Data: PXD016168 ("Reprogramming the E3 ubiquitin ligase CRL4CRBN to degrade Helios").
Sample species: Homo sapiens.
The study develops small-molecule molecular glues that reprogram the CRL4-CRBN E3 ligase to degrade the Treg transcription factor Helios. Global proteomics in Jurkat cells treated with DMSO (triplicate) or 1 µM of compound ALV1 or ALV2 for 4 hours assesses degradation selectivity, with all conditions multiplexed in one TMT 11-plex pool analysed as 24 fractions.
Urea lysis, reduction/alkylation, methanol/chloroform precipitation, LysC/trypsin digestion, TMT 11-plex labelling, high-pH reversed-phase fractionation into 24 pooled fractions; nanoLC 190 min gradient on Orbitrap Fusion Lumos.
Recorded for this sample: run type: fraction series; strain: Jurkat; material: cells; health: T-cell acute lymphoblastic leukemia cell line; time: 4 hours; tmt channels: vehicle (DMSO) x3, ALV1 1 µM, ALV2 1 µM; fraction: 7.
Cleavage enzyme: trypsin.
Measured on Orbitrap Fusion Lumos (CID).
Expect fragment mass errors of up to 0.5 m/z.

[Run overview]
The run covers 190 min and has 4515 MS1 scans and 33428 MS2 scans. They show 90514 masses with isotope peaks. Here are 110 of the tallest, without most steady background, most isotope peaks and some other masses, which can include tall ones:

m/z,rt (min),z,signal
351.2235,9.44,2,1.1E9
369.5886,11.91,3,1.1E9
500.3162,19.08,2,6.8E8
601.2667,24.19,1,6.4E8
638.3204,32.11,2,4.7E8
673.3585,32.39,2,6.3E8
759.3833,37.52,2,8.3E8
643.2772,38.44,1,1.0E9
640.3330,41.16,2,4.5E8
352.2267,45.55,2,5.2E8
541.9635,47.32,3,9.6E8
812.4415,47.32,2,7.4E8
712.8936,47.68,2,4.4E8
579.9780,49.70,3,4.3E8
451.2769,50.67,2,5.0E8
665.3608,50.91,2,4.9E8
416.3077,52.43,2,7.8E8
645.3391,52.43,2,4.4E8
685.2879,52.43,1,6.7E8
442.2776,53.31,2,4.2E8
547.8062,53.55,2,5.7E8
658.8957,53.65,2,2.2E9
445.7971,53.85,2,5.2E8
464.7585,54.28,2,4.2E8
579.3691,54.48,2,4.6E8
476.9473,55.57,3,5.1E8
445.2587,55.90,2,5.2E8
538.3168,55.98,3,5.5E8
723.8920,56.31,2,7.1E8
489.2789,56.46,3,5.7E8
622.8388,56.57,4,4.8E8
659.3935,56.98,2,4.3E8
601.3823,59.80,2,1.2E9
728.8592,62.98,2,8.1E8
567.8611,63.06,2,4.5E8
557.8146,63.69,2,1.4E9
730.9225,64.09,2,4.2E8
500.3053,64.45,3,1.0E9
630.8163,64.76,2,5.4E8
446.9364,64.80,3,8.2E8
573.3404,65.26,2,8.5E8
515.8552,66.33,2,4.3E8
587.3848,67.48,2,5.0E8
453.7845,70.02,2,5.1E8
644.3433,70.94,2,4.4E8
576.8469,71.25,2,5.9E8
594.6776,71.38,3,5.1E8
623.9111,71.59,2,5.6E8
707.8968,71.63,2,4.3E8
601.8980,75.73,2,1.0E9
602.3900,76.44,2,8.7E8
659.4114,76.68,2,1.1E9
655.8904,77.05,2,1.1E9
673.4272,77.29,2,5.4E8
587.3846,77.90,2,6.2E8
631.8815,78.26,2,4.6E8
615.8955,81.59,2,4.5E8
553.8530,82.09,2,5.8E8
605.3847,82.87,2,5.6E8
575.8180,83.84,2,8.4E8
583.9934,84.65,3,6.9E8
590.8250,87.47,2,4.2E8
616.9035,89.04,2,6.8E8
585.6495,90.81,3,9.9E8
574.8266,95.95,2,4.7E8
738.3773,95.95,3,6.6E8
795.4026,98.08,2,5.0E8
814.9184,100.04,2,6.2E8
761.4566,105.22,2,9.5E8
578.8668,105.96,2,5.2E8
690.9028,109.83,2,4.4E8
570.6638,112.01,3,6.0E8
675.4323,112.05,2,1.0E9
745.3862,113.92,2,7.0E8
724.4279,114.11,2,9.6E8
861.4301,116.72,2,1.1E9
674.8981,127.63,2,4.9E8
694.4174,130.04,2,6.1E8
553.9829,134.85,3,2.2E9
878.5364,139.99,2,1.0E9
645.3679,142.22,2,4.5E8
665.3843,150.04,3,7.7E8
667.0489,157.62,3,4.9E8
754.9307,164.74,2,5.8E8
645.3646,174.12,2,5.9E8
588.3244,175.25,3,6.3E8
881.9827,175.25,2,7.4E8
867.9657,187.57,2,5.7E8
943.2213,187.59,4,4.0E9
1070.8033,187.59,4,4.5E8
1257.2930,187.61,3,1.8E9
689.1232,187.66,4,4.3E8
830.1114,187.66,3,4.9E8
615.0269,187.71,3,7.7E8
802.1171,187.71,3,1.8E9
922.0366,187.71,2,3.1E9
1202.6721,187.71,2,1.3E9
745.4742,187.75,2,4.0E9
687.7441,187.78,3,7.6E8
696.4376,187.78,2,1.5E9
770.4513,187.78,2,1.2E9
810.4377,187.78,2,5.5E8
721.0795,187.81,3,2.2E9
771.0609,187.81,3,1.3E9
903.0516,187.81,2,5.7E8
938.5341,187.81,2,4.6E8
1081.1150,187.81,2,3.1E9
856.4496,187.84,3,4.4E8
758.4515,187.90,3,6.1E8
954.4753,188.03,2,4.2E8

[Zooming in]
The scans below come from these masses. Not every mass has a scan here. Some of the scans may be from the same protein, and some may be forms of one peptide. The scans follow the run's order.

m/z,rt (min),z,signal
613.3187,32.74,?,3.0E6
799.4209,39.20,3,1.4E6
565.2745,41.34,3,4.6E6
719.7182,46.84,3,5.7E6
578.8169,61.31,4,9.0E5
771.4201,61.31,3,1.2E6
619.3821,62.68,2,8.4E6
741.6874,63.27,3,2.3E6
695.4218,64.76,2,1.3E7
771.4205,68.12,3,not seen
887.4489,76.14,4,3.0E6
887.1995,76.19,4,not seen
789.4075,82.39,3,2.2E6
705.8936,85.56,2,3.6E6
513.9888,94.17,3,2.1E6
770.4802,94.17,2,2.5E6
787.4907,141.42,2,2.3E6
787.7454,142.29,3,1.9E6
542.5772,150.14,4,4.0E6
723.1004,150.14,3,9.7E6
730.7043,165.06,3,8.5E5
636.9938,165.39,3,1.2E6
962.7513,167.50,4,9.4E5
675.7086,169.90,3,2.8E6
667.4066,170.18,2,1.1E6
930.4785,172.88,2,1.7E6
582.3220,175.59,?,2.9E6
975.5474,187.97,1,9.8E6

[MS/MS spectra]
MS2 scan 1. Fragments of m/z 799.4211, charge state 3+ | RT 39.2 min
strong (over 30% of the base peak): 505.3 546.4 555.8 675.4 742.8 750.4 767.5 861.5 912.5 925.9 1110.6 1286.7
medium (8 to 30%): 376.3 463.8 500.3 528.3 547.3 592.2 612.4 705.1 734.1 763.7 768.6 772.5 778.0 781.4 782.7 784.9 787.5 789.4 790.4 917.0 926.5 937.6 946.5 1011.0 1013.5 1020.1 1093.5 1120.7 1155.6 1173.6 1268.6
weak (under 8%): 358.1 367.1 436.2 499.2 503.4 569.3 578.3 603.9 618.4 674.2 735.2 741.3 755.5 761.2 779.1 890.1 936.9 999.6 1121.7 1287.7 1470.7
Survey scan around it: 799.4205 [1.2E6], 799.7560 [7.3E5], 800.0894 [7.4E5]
Peptide call: (tmt)-QSTPPGDSSSLPSHNGLEK(tmt) - very strong, 99%
Interpreted peaks: 376.3: y_1, 463.8: y_6^2, 500.3: b_8^2, 505.3: y_2, 528.3: b_3-H2O, 546.4: b_3, 547.3: b_3 13C, 555.8: y_8^2, 578.3: b_10-H2O^2, 612.4: y_9^2, 618.4: y_3, 675.4: y_4, 734.1: y_12-H2O^2, 742.8: y_12^2, 772.5: y_5-NH3, 789.4: y_5, 790.4: y_5 13C, 861.5: b_15^2, 890.1: b_16^2, 912.5: b_7, 917.0: y_16-H2O^2, 925.9: y_16^2, 926.5: y_6, 937.6: b_17-H2O^2, 946.5: b_17^2, 999.6: b_8, 1011.0: b_18^2, 1013.5: y_7, 1020.1: y_18^2, 1093.5: y_8-NH3, 1110.6: y_8, 1173.6: b_10, 1268.6: b_11-H2O, 1286.7: b_11, 1287.7: b_11 13C, 1470.7: b_13

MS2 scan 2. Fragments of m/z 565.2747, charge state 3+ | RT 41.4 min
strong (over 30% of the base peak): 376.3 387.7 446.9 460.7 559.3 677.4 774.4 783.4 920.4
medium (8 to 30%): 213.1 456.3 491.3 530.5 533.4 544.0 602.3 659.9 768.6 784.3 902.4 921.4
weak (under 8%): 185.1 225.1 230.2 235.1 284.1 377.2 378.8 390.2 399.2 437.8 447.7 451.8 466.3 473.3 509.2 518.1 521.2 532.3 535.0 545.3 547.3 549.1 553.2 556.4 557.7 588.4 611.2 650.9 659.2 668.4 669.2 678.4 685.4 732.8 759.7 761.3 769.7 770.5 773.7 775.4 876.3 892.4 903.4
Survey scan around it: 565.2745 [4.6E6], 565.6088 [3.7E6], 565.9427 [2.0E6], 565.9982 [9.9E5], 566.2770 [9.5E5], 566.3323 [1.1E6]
Peptide call: (tmt)-C(cam)MFDHPDADK(tmt) - very strong, 99%
Interpreted peaks: 376.3: y_1, 377.2: y_1 13C, 378.8: y_5-H2O^2, 387.7: y_5^2, 451.8: b_5-H2O^2, 456.3: y_6^2, 460.7: b_5^2, 491.3: y_2, 509.2: b_6^2, 521.2: b_2, 557.7: b_7-H2O^2, 559.3: p-H2O^3, 602.3: b_8^2, 659.9: b_9^2, 668.4: b_3, 669.2: b_3 13C, 677.4: y_4, 678.4: y_4 13C, 774.4: y_5, 775.4: y_5 13C, 783.4: b_4, 784.3: b_4 13C, 902.4: b_5-H2O, 903.4: b_5-H2O 13C, 920.4: b_5, 921.4: b_5 13C

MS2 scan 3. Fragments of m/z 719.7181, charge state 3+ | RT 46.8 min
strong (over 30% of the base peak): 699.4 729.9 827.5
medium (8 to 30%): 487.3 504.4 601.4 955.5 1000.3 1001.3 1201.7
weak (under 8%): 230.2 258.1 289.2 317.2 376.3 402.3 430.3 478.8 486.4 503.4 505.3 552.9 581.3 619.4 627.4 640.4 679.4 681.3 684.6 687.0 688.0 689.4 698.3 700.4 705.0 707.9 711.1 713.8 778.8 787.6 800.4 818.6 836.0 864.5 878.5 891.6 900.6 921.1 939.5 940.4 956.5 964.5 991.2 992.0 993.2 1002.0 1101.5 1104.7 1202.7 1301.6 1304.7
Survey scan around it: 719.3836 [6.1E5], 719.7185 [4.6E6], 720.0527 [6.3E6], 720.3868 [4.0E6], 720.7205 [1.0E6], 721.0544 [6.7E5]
Peptide call: (tmt)-SLGPDTRPPEC(cam)VDQK(tmt) - very strong, 99%
Interpreted peaks: 317.2: b_1, 376.3: y_1, 430.3: b_2, 478.8: b_7^2, 486.4: y_2-H2O, 487.3: b_3, 504.4: y_2, 505.3: y_2 13C, 601.4: y_8^2 or y_3-H2O, 619.4: y_3, 640.4: b_10^2, 699.4: b_5, 729.9: y_10^2, 827.5: b_13^2, 836.0: y_12^2, 864.5: y_13^2, 878.5: y_5, 921.1: y_14^2, 939.5: b_7-NH3, 940.4: b_7-NH3 13C, 1201.7: y_8, 1202.7: y_8 13C

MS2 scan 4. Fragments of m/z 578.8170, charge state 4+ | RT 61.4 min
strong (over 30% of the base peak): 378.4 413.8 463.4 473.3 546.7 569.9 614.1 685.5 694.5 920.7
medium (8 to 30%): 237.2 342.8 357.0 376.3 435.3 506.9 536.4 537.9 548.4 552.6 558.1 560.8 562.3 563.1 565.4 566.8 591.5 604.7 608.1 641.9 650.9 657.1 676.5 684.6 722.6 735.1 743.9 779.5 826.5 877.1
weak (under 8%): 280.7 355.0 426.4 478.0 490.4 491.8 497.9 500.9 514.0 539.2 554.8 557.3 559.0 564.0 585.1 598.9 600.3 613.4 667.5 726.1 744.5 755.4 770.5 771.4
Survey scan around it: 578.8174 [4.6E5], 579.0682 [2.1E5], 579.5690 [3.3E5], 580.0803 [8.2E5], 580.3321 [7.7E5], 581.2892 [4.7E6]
Peptide call: (tmt)-AVVGGAAAVSTQAMHN(deam)GSPK(tmt) - strong, 95%
Interpreted peaks: 237.2: y_2^2, 280.7: y_3^2, 376.3: y_1, 378.4: b_7^2, 413.8: b_8^2, 435.3: y_6^2, 463.4: y_11^3 or b_9^2, 473.3: y_2, 497.9: b_10-H2O^2, 500.9: y_7^2, 506.9: b_10^2, 536.4: y_8^2, 548.4: b_11-H2O^2, 557.3: b_11^2, 613.4: b_5, 641.9: y_10-H2O^2, 650.9: y_10^2, 657.1: b_13^2, 684.6: b_6, 694.5: y_11^2, 722.6: b_14^2, 743.9: y_12^2, 755.4: b_7, 779.5: y_13^2, 826.5: b_8, 877.1: b_17^2, 920.7: b_18^2

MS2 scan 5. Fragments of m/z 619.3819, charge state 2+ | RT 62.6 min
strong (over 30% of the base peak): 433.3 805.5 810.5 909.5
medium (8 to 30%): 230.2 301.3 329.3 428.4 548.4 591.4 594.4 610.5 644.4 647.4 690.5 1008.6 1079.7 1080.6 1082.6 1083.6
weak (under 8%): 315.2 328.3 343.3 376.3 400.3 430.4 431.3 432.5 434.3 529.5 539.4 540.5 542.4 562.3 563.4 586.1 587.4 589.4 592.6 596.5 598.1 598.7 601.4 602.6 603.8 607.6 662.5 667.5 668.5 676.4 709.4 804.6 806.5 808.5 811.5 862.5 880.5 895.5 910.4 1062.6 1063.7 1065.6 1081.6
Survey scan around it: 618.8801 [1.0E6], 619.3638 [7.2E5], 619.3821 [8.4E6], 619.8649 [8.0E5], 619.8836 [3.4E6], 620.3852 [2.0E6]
Peptide call: (tmt)-VVYVDGK(tmt) - very strong, 99%
Interpreted peaks: 301.3: a_1, 329.3: b_1, 376.3: y_1, 400.3: a_2, 428.4: b_2, 433.3: y_2, 434.3: y_2 13C, 548.4: y_3, 563.4: a_3, 591.4: b_3, 592.6: b_3 13C, 610.5: p-H2O^2, 647.4: y_4, 690.5: b_4, 805.5: b_5, 806.5: b_5 13C, 810.5: y_5, 811.5: y_5 13C, 862.5: b_6, 909.5: y_6, 910.4: y_6 13C

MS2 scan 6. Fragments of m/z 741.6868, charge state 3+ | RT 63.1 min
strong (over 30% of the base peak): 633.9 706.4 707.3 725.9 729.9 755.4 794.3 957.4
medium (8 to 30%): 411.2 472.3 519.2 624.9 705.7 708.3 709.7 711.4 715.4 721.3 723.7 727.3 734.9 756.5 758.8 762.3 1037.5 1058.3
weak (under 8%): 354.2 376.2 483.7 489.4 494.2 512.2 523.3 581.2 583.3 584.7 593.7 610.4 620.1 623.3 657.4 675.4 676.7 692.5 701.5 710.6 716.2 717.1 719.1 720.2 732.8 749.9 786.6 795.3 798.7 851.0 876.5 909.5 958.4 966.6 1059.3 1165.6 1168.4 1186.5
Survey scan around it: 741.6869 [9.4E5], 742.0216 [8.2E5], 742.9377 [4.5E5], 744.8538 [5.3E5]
Peptide call: (tmt)-GGGAPWPGGAQTYSPSSTC(cam)R - very strong, 99%
Interpreted peaks: 354.2: y_6^2, 472.3: b_4, 519.2: b_10^2, 523.3: y_4, 583.3: b_11^2, 593.7: y_10^2, 624.9: b_12-H2O^2, 633.9: b_12^2, 706.4: b_13-H2O^2, 707.3: y_6, 708.3: y_6 13C, 715.4: b_13^2, 725.9: y_14-H2O^2, 727.3: a_6, 734.9: y_14^2, 755.4: b_6, 756.5: b_6 13C, 758.8: b_14^2, 794.3: y_7, 795.3: y_7 13C, 851.0: b_16^2, 876.5: y_16^2, 909.5: b_8, 957.4: y_8, 958.4: y_8 13C, 966.6: b_9, 1037.5: b_10, 1058.3: y_9, 1059.3: y_9 13C, 1165.6: b_11, 1168.4: y_10-H2O, 1186.5: y_10

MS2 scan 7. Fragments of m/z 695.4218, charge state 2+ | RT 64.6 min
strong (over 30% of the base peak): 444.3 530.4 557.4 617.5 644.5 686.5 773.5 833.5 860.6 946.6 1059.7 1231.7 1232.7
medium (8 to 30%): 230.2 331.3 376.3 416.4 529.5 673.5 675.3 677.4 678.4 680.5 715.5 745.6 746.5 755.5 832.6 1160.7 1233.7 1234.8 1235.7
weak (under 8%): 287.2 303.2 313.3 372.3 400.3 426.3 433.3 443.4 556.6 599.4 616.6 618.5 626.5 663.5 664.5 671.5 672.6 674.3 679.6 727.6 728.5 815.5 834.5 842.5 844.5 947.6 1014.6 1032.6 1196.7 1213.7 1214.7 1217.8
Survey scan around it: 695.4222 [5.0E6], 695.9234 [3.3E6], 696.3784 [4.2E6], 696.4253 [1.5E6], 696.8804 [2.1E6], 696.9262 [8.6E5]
Peptide call: (tmt)-TLLSESPGK(tmt) - very strong, 99%
Interpreted peaks: 303.2: a_1, 331.3: b_1, 376.3: y_1, 416.4: a_2 or y_2-NH3, 426.3: b_2-H2O, 433.3: y_2, 444.3: b_2, 529.5: a_3, 530.4: y_3, 557.4: b_3, 599.4: y_4-H2O, 617.5: y_4, 618.5: y_4 13C, 626.5: b_4-H2O, 644.5: b_4, 686.5: p-H2O^2, 728.5: y_5-H2O, 745.6: a_5, 746.5: y_5, 755.5: b_5-H2O, 773.5: b_5, 815.5: y_6-H2O, 832.6: a_6, 833.5: y_6, 834.5: y_6 13C, 842.5: b_6-H2O, 860.6: b_6, 946.6: y_7, 947.6: y_7 13C, 1014.6: b_8, 1059.7: y_8

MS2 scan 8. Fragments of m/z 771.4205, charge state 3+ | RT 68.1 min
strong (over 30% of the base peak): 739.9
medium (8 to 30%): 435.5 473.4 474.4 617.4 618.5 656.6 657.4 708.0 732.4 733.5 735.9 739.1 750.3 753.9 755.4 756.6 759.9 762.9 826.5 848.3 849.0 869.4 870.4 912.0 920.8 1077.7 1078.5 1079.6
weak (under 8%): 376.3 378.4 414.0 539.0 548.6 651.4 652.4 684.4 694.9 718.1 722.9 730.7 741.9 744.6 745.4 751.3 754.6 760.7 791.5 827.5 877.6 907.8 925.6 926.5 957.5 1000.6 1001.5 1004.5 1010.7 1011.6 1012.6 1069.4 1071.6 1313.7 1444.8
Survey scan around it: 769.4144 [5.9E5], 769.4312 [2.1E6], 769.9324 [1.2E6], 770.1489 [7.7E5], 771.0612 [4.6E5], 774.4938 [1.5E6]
Same neutral mass as scan 4, at another charge, but 7 min later. The peaks in common include that scan's b_6, b_7, b_8, b_18^2, y_1, y_2 and y_6^2.
Peptide call: (tmt)-AVVGGAAAVSTQAMHN(deam)GSPK(tmt) - very strong, 98%
Interpreted peaks: 376.3: y_1, 435.5: y_6^2, 473.4: y_2, 617.4: y_4, 684.4: b_6, 732.4: y_5, 733.5: y_5 13C, 755.4: b_7, 826.5: b_8, 827.5: b_8 13C, 848.3: b_16^2, 869.4: y_6, 920.8: b_18^2, 925.6: b_9, 1000.6: y_7, 1012.6: b_10, 1071.6: y_8

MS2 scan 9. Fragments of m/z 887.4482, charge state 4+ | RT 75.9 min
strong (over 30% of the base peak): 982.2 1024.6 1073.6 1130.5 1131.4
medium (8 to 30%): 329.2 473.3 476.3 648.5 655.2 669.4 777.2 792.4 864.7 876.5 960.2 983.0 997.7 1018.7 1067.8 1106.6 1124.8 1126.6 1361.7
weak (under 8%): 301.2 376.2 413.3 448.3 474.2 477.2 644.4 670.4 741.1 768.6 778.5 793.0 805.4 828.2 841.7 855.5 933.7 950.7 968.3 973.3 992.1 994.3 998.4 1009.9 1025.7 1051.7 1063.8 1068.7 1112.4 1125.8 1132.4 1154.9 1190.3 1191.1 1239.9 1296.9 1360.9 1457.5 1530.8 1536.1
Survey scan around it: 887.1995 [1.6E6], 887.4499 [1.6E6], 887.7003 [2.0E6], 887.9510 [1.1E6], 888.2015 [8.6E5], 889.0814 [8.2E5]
Peptide call: (tmt)-VFPAC(cam)TC(cam)TC(cam)TRPPSEQEGAVGGERPVPK(tmt) selected as M+1 - moderate, 70% / (tmt)-VFPAC(cam)TC(cam)TC(cam)TRPPSEQ(deam)EGAVGGERPVPK(tmt) - very weak, 25%
The 1 Da shift has two readings: isotope or deamidation.
Interpreted peaks, taking the likeliest candidate: 301.2: a_1, 329.2: b_1, 376.2: y_1, 413.3: y_5^2, 448.3: a_2, 473.3: y_2, 474.2: y_2 13C, 476.3: b_2, 477.2: b_2 13C, 644.4: b_4, 648.5: y_11^2, 655.2: y_17^3, 669.4: y_4, 670.4: y_4 13C, 777.2: y_13^2, 792.4: b_11^2, 841.7: y_14^2, 933.7: y_16^2, 960.2: b_24^3, 968.3: y_24^3, 982.2: y_17^2, 997.7: b_15^2, 1024.6: y_26^3, 1073.6: y_27^3, 1154.9: b_18^2, 1239.9: b_20^2, 1296.9: b_22^2

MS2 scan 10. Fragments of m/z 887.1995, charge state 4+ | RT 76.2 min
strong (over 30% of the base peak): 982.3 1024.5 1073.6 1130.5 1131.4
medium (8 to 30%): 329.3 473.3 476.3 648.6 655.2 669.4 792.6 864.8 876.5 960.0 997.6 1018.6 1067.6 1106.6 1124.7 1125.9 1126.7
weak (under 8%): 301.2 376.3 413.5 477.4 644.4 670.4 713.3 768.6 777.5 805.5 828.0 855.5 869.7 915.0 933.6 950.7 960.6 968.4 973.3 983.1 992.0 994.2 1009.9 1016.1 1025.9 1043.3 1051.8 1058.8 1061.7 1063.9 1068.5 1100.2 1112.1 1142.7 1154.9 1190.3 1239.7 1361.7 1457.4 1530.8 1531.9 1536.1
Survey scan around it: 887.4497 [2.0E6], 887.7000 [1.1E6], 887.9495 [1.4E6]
Peptide call: (tmt)-VFPAC(cam)TC(cam)TC(cam)TRPPSEQEGAVGGERPVPK(tmt) - very strong, 99%
Interpreted peaks: 301.2: a_1, 329.3: b_1, 376.3: y_1, 413.5: y_5^2, 473.3: y_2, 476.3: b_2, 477.4: b_2 13C, 644.4: b_4, 648.6: y_11^2, 655.2: y_17^3, 669.4: y_4, 670.4: y_4 13C, 792.6: b_11^2, 960.0: b_24^3, 982.3: y_17^2, 997.6: b_15^2, 1024.5: y_26^3, 1061.7: b_16^2, 1073.6: y_27^3, 1190.3: b_19^2, 1239.7: b_20^2

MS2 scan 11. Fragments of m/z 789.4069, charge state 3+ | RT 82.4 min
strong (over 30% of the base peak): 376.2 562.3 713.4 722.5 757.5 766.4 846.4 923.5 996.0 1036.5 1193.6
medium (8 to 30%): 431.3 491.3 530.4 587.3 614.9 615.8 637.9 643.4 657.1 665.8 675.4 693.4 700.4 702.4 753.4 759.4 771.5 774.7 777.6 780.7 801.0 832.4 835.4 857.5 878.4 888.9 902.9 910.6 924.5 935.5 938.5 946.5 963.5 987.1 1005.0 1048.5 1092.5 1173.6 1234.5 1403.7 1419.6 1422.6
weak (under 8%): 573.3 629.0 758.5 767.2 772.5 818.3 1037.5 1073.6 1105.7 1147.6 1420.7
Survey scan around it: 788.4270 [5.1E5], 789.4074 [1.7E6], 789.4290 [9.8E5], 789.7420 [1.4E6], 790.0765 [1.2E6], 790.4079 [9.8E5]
Peptide call: (tmt)-QSISYDLHTEQC(cam)IADK(tmt) - very strong, 99%
Interpreted peaks: 376.2: y_1, 491.3: y_2, 530.4: a_3, 562.3: y_3, 587.3: b_8^2, 629.0: b_9-H2O^2, 637.9: b_9^2, 665.8: y_9^2, 675.4: y_4, 693.4: b_10-H2O^2, 702.4: b_10^2, 713.4: y_10-H2O^2, 722.5: y_10^2, 757.5: b_11-H2O^2, 766.4: b_11^2, 818.3: y_5-NH3, 835.4: y_5, 846.4: b_12^2, 902.9: b_13^2, 923.5: b_6, 924.5: b_6 13C, 938.5: b_14^2, 946.5: y_6-NH3, 963.5: y_6, 987.1: b_15-H2O^2, 996.0: b_15^2, 1005.0: y_15^2, 1036.5: b_7, 1037.5: b_7 13C, 1092.5: y_7, 1173.6: b_8, 1193.6: y_8, 1403.7: b_10

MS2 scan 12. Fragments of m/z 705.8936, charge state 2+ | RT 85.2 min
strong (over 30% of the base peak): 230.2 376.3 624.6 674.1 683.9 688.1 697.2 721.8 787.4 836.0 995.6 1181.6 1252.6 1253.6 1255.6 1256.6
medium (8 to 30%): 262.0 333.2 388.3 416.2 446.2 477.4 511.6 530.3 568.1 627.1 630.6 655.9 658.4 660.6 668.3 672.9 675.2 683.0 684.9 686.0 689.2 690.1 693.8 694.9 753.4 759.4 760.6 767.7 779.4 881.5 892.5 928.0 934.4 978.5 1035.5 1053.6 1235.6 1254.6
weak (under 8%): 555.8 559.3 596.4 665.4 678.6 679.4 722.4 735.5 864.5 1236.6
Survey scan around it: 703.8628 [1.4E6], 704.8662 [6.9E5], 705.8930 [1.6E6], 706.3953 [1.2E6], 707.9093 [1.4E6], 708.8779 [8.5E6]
Peptide call: (tmt)-WNQEFTK(tmt) - very strong, 99%
Interpreted peaks: 376.3: y_1, 388.3: a_1, 416.2: b_1, 477.4: y_2, 530.3: b_2, 624.6: y_3, 658.4: b_3, 697.2: p-H2O^2, 735.5: y_4-H2O, 753.4: y_4, 759.4: a_4, 787.4: b_4, 864.5: y_5-NH3, 881.5: y_5, 934.4: b_5, 978.5: y_6-NH3, 995.6: y_6, 1035.5: b_6

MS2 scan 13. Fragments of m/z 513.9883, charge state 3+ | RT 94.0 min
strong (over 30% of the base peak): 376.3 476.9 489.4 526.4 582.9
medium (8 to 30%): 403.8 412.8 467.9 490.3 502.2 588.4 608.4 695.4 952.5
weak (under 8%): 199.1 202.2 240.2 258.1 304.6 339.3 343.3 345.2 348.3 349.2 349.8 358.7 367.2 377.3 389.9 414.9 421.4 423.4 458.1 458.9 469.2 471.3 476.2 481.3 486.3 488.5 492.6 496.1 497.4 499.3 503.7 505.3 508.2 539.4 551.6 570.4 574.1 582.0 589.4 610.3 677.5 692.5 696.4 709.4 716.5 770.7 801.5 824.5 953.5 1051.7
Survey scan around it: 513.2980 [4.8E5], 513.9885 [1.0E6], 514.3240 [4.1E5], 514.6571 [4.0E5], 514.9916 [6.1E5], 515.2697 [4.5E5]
Peptide call: (tmt)-LPPASEQVIK(tmt) - very strong, 99%
Interpreted peaks: 339.3: b_5-H2O^2, 343.3: b_1, 348.3: b_5^2, 376.3: y_1, 377.3: y_1 13C, 403.8: b_6-H2O^2, 412.8: b_6^2, 467.9: b_7-H2O^2, 471.3: y_2-H2O, 476.9: b_7^2, 489.4: y_2, 490.3: y_2 13C, 502.2: y_7^2, 526.4: b_8^2, 582.9: b_9^2, 588.4: y_3, 589.4: y_3 13C, 608.4: b_4, 677.5: b_5-H2O, 695.4: b_5, 696.4: b_5 13C, 716.5: y_4, 824.5: b_6, 952.5: b_7, 953.5: b_7 13C

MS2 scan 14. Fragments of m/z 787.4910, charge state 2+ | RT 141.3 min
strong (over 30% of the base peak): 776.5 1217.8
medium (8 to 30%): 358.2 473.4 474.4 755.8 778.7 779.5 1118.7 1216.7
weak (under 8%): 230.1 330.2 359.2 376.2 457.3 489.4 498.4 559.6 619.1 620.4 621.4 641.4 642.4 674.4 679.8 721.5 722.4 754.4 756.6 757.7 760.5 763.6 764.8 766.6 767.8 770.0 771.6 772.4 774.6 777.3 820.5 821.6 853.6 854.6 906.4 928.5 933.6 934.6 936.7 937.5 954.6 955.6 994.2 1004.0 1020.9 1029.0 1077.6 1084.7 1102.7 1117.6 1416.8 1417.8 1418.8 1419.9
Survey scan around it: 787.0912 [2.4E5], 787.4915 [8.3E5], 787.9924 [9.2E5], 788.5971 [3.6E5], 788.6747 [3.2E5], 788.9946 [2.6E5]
Peptide call: (tmt)-QPSVLVTFPK(tmt) - very strong, 99%
Interpreted peaks: 330.2: a_1, 358.2: b_1, 376.2: y_1, 473.4: y_2, 620.4: y_3, 641.4: b_4, 721.5: y_4, 754.4: b_5, 778.7: p-H2O^2, 820.5: y_5, 853.6: b_6, 933.6: y_6, 936.7: b_7-H2O, 937.5: b_7-NH3, 954.6: b_7, 1084.7: b_8-NH3, 1102.7: y_8-NH3, 1216.7: y_9

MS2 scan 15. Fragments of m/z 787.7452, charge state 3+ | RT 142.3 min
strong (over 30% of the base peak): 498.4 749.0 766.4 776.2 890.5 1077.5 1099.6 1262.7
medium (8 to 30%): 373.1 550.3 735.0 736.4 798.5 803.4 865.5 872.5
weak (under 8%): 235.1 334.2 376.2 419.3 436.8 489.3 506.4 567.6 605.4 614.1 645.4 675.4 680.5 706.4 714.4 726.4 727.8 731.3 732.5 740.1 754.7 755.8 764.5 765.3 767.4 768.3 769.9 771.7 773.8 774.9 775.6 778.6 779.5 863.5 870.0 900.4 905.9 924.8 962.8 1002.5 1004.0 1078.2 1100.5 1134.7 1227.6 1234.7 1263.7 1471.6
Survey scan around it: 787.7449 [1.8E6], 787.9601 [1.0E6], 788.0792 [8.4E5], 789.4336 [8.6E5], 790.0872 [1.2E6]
Peptide call: (tmt)-SLGSASASPFQPHVPYSPFR - very strong, 99%
Interpreted peaks: 419.3: y_3, 489.3: y_4-NH3, 506.4: y_4, 550.3: y_9^2, 645.4: b_5, 680.5: b_12^2, 714.4: b_6-H2O, 732.5: b_6, 736.4: y_12^2, 749.0: b_13^2, 766.4: y_6, 767.4: y_6 13C, 798.5: b_14^2, 803.4: b_7, 865.5: y_7, 872.5: b_8-H2O, 890.5: b_8, 1002.5: y_8, 1099.6: y_9, 1100.5: y_9 13C, 1134.7: b_10, 1227.6: y_10, 1262.7: b_11, 1263.7: b_11 13C, 1471.6: y_12

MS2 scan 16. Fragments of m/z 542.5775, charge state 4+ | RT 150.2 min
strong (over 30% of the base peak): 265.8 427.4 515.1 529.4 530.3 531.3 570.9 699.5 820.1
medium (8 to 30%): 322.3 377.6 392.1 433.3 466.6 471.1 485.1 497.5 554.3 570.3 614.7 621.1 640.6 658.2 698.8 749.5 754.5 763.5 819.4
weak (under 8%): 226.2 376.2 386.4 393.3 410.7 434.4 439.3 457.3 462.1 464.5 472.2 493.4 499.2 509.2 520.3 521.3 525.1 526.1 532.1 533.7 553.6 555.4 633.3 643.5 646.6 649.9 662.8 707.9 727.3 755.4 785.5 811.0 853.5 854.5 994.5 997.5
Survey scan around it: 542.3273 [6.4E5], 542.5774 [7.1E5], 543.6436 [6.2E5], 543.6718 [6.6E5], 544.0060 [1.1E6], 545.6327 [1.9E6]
Peptide call: (tmt)-SLVPQVSQATGVQLPGK(tmt) - very strong, 99%
Interpreted peaks: 265.8: y_3^2, 322.3: y_4^2, 376.2: y_1, 427.4: b_6^2, 433.3: y_2, 434.4: y_2 13C, 471.1: b_7^2, 515.1: y_8^2, 529.4: b_3, 530.3: y_3, 531.3: y_3 13C, 570.3: b_9^2, 614.7: y_10^2, 621.1: b_10^2, 640.6: b_11-H2O^2, 643.5: y_4, 658.2: y_11^2, 819.4: b_14^2, 820.1: y_14^2

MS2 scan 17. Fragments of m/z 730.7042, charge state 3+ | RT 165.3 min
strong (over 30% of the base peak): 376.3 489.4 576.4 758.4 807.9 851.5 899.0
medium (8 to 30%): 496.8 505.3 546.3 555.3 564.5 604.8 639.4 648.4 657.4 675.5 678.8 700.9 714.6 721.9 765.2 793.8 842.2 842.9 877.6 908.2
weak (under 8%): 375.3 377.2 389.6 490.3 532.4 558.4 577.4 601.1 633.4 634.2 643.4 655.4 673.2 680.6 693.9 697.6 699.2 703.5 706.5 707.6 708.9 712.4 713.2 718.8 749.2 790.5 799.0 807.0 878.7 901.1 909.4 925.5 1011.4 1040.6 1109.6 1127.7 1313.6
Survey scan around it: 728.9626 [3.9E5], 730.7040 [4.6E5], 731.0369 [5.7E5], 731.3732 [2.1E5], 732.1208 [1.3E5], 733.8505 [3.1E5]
Peptide call: (tmt)-FQPYC(cam)DSWSDVSLK(tmt) - very strong, 99%
Interpreted peaks: 376.3: y_1, 489.4: y_2, 490.3: y_2 13C, 505.3: b_2, 532.4: y_7^2, 555.3: b_7-H2O^2, 558.4: y_3-H2O, 564.5: b_7^2, 576.4: y_3, 577.4: y_3 13C, 633.4: y_9^2, 648.4: b_8-H2O^2, 657.4: b_8^2 or y_4-H2O, 675.5: y_4, 700.9: b_9^2, 758.4: b_10^2, 790.5: y_5, 799.0: b_11-H2O^2, 807.9: b_11^2, 851.5: b_12^2, 877.6: y_6, 878.7: y_6 13C, 908.2: b_13^2, 925.5: b_5, 1040.6: b_6, 1109.6: b_7-H2O, 1127.7: b_7, 1313.6: b_8

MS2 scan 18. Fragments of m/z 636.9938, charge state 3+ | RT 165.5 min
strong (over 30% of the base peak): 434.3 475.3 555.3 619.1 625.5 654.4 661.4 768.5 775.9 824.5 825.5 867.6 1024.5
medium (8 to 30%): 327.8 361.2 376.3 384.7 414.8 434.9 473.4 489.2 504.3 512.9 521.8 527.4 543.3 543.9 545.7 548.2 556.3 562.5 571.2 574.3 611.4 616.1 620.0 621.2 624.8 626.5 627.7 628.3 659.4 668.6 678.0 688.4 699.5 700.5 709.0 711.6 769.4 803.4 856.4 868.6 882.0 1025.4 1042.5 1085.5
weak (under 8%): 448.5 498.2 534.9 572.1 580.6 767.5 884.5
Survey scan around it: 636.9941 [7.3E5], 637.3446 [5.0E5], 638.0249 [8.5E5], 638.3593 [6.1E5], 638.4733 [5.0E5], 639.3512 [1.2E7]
Peptide call: (tmt)-DPIVNVW(diox)YSVNGER - strong, 90%
Interpreted peaks: 361.2: y_3, 434.3: b_6^2, 475.3: y_4, 521.8: y_8^2, 527.4: a_3, 543.3: b_7^2, 555.3: b_3, 571.2: y_9^2, 574.3: y_5, 624.8: b_8^2, 628.3: y_10^2, 654.4: b_4, 659.4: b_9-H2O^2, 661.4: y_6, 668.6: b_9^2, 678.0: y_11^2, 709.0: b_10-H2O^2, 768.5: b_5, 769.4: b_5 13C, 803.4: b_12^2, 824.5: y_7, 867.6: b_6, 868.6: b_6 13C, 1042.5: y_8, 1085.5: b_7

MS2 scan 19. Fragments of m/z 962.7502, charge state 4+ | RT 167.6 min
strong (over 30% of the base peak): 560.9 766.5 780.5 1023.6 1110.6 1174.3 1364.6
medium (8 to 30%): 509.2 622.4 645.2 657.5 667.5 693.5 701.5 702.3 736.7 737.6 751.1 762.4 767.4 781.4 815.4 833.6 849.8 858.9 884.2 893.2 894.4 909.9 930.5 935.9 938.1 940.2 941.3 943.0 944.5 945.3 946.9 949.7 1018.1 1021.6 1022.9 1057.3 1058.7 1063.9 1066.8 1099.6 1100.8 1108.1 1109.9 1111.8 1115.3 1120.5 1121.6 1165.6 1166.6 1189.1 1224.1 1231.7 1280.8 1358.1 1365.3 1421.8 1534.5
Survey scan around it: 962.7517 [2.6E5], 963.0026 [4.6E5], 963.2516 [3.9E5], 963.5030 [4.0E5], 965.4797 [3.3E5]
Peptide call: (tmt)-AQHTLPQDPAIVQSSLGSASASPFQPHVPYSPFR selected as M+1 - moderate, 80%
Interpreted peaks: 560.9: b_8^2, 667.5: b_4, 701.5: b_11^2, 736.7: y_12^2, 751.1: b_12^2, 762.4: b_5-H2O, 766.5: y_6, 767.4: y_6 13C, 780.5: b_5, 781.4: b_5 13C, 858.9: y_15^2 or b_14^2, 938.1: y_17^2, 1066.8: y_20^2, 1099.6: y_9, 1100.8: y_9 13C, 1120.5: b_8, 1121.6: b_8 13C, 1174.3: y_22^2, 1189.1: b_22^2, 1364.6: y_26^2, 1421.8: y_27^2, 1534.5: y_29^2

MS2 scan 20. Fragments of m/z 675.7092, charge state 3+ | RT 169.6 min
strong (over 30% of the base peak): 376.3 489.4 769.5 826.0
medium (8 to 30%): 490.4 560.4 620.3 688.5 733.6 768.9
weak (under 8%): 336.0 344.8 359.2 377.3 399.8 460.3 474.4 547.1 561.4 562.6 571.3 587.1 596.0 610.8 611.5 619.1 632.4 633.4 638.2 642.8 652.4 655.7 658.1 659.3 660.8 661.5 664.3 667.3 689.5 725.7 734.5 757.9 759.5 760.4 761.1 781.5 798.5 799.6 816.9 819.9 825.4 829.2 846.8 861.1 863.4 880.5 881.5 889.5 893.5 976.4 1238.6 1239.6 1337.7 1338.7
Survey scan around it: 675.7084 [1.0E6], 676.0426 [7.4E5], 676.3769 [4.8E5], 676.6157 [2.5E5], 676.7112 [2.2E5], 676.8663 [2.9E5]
Peptide call: (tmt)-LMSATFNEDVQALK(tmt) - very strong, 99%
Interpreted peaks: 344.8: y_4^2, 376.3: y_1, 377.3: y_1 13C, 474.4: b_2, 489.4: y_2, 490.4: y_2 13C, 560.4: y_3, 561.4: b_3, 620.3: b_9^2, 632.4: b_4, 688.5: y_4, 689.5: y_4 13C, 733.6: b_11^2 or b_5, 768.9: b_12^2, 880.5: b_6, 1238.6: b_9, 1337.7: b_10

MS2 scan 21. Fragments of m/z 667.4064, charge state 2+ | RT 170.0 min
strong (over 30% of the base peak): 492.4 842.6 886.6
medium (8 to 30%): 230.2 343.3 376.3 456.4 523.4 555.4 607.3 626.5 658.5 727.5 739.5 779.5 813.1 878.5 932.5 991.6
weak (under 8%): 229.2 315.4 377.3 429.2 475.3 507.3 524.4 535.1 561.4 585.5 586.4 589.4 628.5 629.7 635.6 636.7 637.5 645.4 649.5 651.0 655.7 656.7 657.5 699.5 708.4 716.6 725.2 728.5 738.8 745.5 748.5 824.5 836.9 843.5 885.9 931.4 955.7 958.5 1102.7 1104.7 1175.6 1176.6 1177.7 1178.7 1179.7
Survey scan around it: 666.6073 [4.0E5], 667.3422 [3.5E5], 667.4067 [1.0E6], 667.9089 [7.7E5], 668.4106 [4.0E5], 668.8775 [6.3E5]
Peptide call: (tmt)-ILVATN(deam)LFGR - very strong, 99%
Interpreted peaks: 315.4: a_1, 343.3: b_1, 456.4: b_2, 475.3: y_4-NH3, 492.4: y_4, 555.4: b_3, 607.3: y_5, 626.5: b_4, 658.5: p-H2O^2, 708.4: y_6, 727.5: b_5, 728.5: b_5 13C, 779.5: y_7, 824.5: b_6-H2O, 842.6: b_6, 843.5: b_6 13C, 878.5: y_8, 955.7: b_7, 991.6: y_9, 1102.7: b_8

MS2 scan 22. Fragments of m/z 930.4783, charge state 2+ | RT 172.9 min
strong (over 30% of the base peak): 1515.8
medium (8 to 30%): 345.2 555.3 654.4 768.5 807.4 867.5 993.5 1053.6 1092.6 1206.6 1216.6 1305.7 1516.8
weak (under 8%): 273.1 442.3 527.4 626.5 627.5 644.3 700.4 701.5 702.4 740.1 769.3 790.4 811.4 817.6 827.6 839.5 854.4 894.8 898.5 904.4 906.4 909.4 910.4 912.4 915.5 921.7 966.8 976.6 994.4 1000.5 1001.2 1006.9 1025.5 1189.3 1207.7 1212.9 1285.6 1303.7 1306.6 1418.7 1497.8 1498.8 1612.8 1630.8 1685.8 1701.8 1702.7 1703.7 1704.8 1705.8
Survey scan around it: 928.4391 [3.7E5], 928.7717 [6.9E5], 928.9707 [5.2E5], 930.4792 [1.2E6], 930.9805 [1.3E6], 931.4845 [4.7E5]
Peptide call: unidentified

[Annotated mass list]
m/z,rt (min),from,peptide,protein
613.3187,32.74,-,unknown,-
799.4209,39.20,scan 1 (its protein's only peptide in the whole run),(tmt)-QSTPPGDSSSLPSHNGLEK(tmt),TXLNB (rests on one peptide)
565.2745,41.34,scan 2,(tmt)-C(cam)MFDHPDADK(tmt),DICER1
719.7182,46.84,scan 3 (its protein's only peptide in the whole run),(tmt)-SLGPDTRPPEC(cam)VDQK(tmt),GALNT6 (rests on one peptide)
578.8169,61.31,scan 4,(tmt)-AVVGGAAAVSTQAMHN(deam)GSPK(tmt),LRCH4
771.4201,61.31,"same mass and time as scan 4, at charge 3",(tmt)-AVVGGAAAVSTQAMHN(deam)GSPK(tmt),LRCH4
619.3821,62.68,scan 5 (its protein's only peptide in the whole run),(tmt)-VVYVDGK(tmt),FAIM (rests on one peptide)
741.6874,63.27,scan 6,(tmt)-GGGAPWPGGAQTYSPSSTC(cam)R,MTSS2
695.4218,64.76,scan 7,(tmt)-TLLSESPGK(tmt),DICER1
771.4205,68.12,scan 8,(tmt)-AVVGGAAAVSTQAMHN(deam)GSPK(tmt),LRCH4
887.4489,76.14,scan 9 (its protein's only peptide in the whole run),(tmt)-VFPAC(cam)TC(cam)TC(cam)TRPPSEQEGAVGGERPVPK(tmt) selected as M+1 (uncertain),RECQL4 (rests on one peptide)
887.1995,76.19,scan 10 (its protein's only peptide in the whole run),(tmt)-VFPAC(cam)TC(cam)TC(cam)TRPPSEQEGAVGGERPVPK(tmt),RECQL4 (rests on one peptide)
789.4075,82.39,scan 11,(tmt)-QSISYDLHTEQC(cam)IADK(tmt),DICER1
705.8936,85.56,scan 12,(tmt)-WNQEFTK(tmt),DICER1
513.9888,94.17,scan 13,(tmt)-LPPASEQVIK(tmt),MTSS2
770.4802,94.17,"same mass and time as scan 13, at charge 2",(tmt)-LPPASEQVIK(tmt),MTSS2
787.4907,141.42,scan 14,(tmt)-QPSVLVTFPK(tmt),ANKRD17
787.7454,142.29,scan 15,(tmt)-SLGSASASPFQPHVPYSPFR,LSM14B
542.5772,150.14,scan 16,(tmt)-SLVPQVSQATGVQLPGK(tmt),EP400
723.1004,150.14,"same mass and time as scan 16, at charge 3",(tmt)-SLVPQVSQATGVQLPGK(tmt),EP400
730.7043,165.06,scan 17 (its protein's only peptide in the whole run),(tmt)-FQPYC(cam)DSWSDVSLK(tmt),ZBTB25 (rests on one peptide)
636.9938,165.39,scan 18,(tmt)-DPIVNVW(diox)YSVNGER,EIF3I
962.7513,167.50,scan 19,(tmt)-AQHTLPQDPAIVQSSLGSASASPFQPHVPYSPFR selected as M+1 (uncertain),"LSM14B, if the peptide is right"
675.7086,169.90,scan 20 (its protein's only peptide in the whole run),(tmt)-LMSATFNEDVQALK(tmt),DDX56 (rests on one peptide)
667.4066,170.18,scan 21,(tmt)-ILVATN(deam)LFGR,DDX39B (or a close relative)
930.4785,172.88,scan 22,unknown,-
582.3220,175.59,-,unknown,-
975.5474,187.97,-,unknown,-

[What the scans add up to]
- Scans 2, 7, 11 and 12: 4 peptides of Endoribonuclease Dicer (DICER1, Q9UPY3). These scans cover residues 138-144, 1155-1163, 1542-1557 and 1648-1657 of its 1922 residues.
- Scans 6 and 13: 2 peptides of Protein MTSS 2 (MTSS2, Q765P7). These scans cover residues 238-247 and 287-306 of its 747 residues.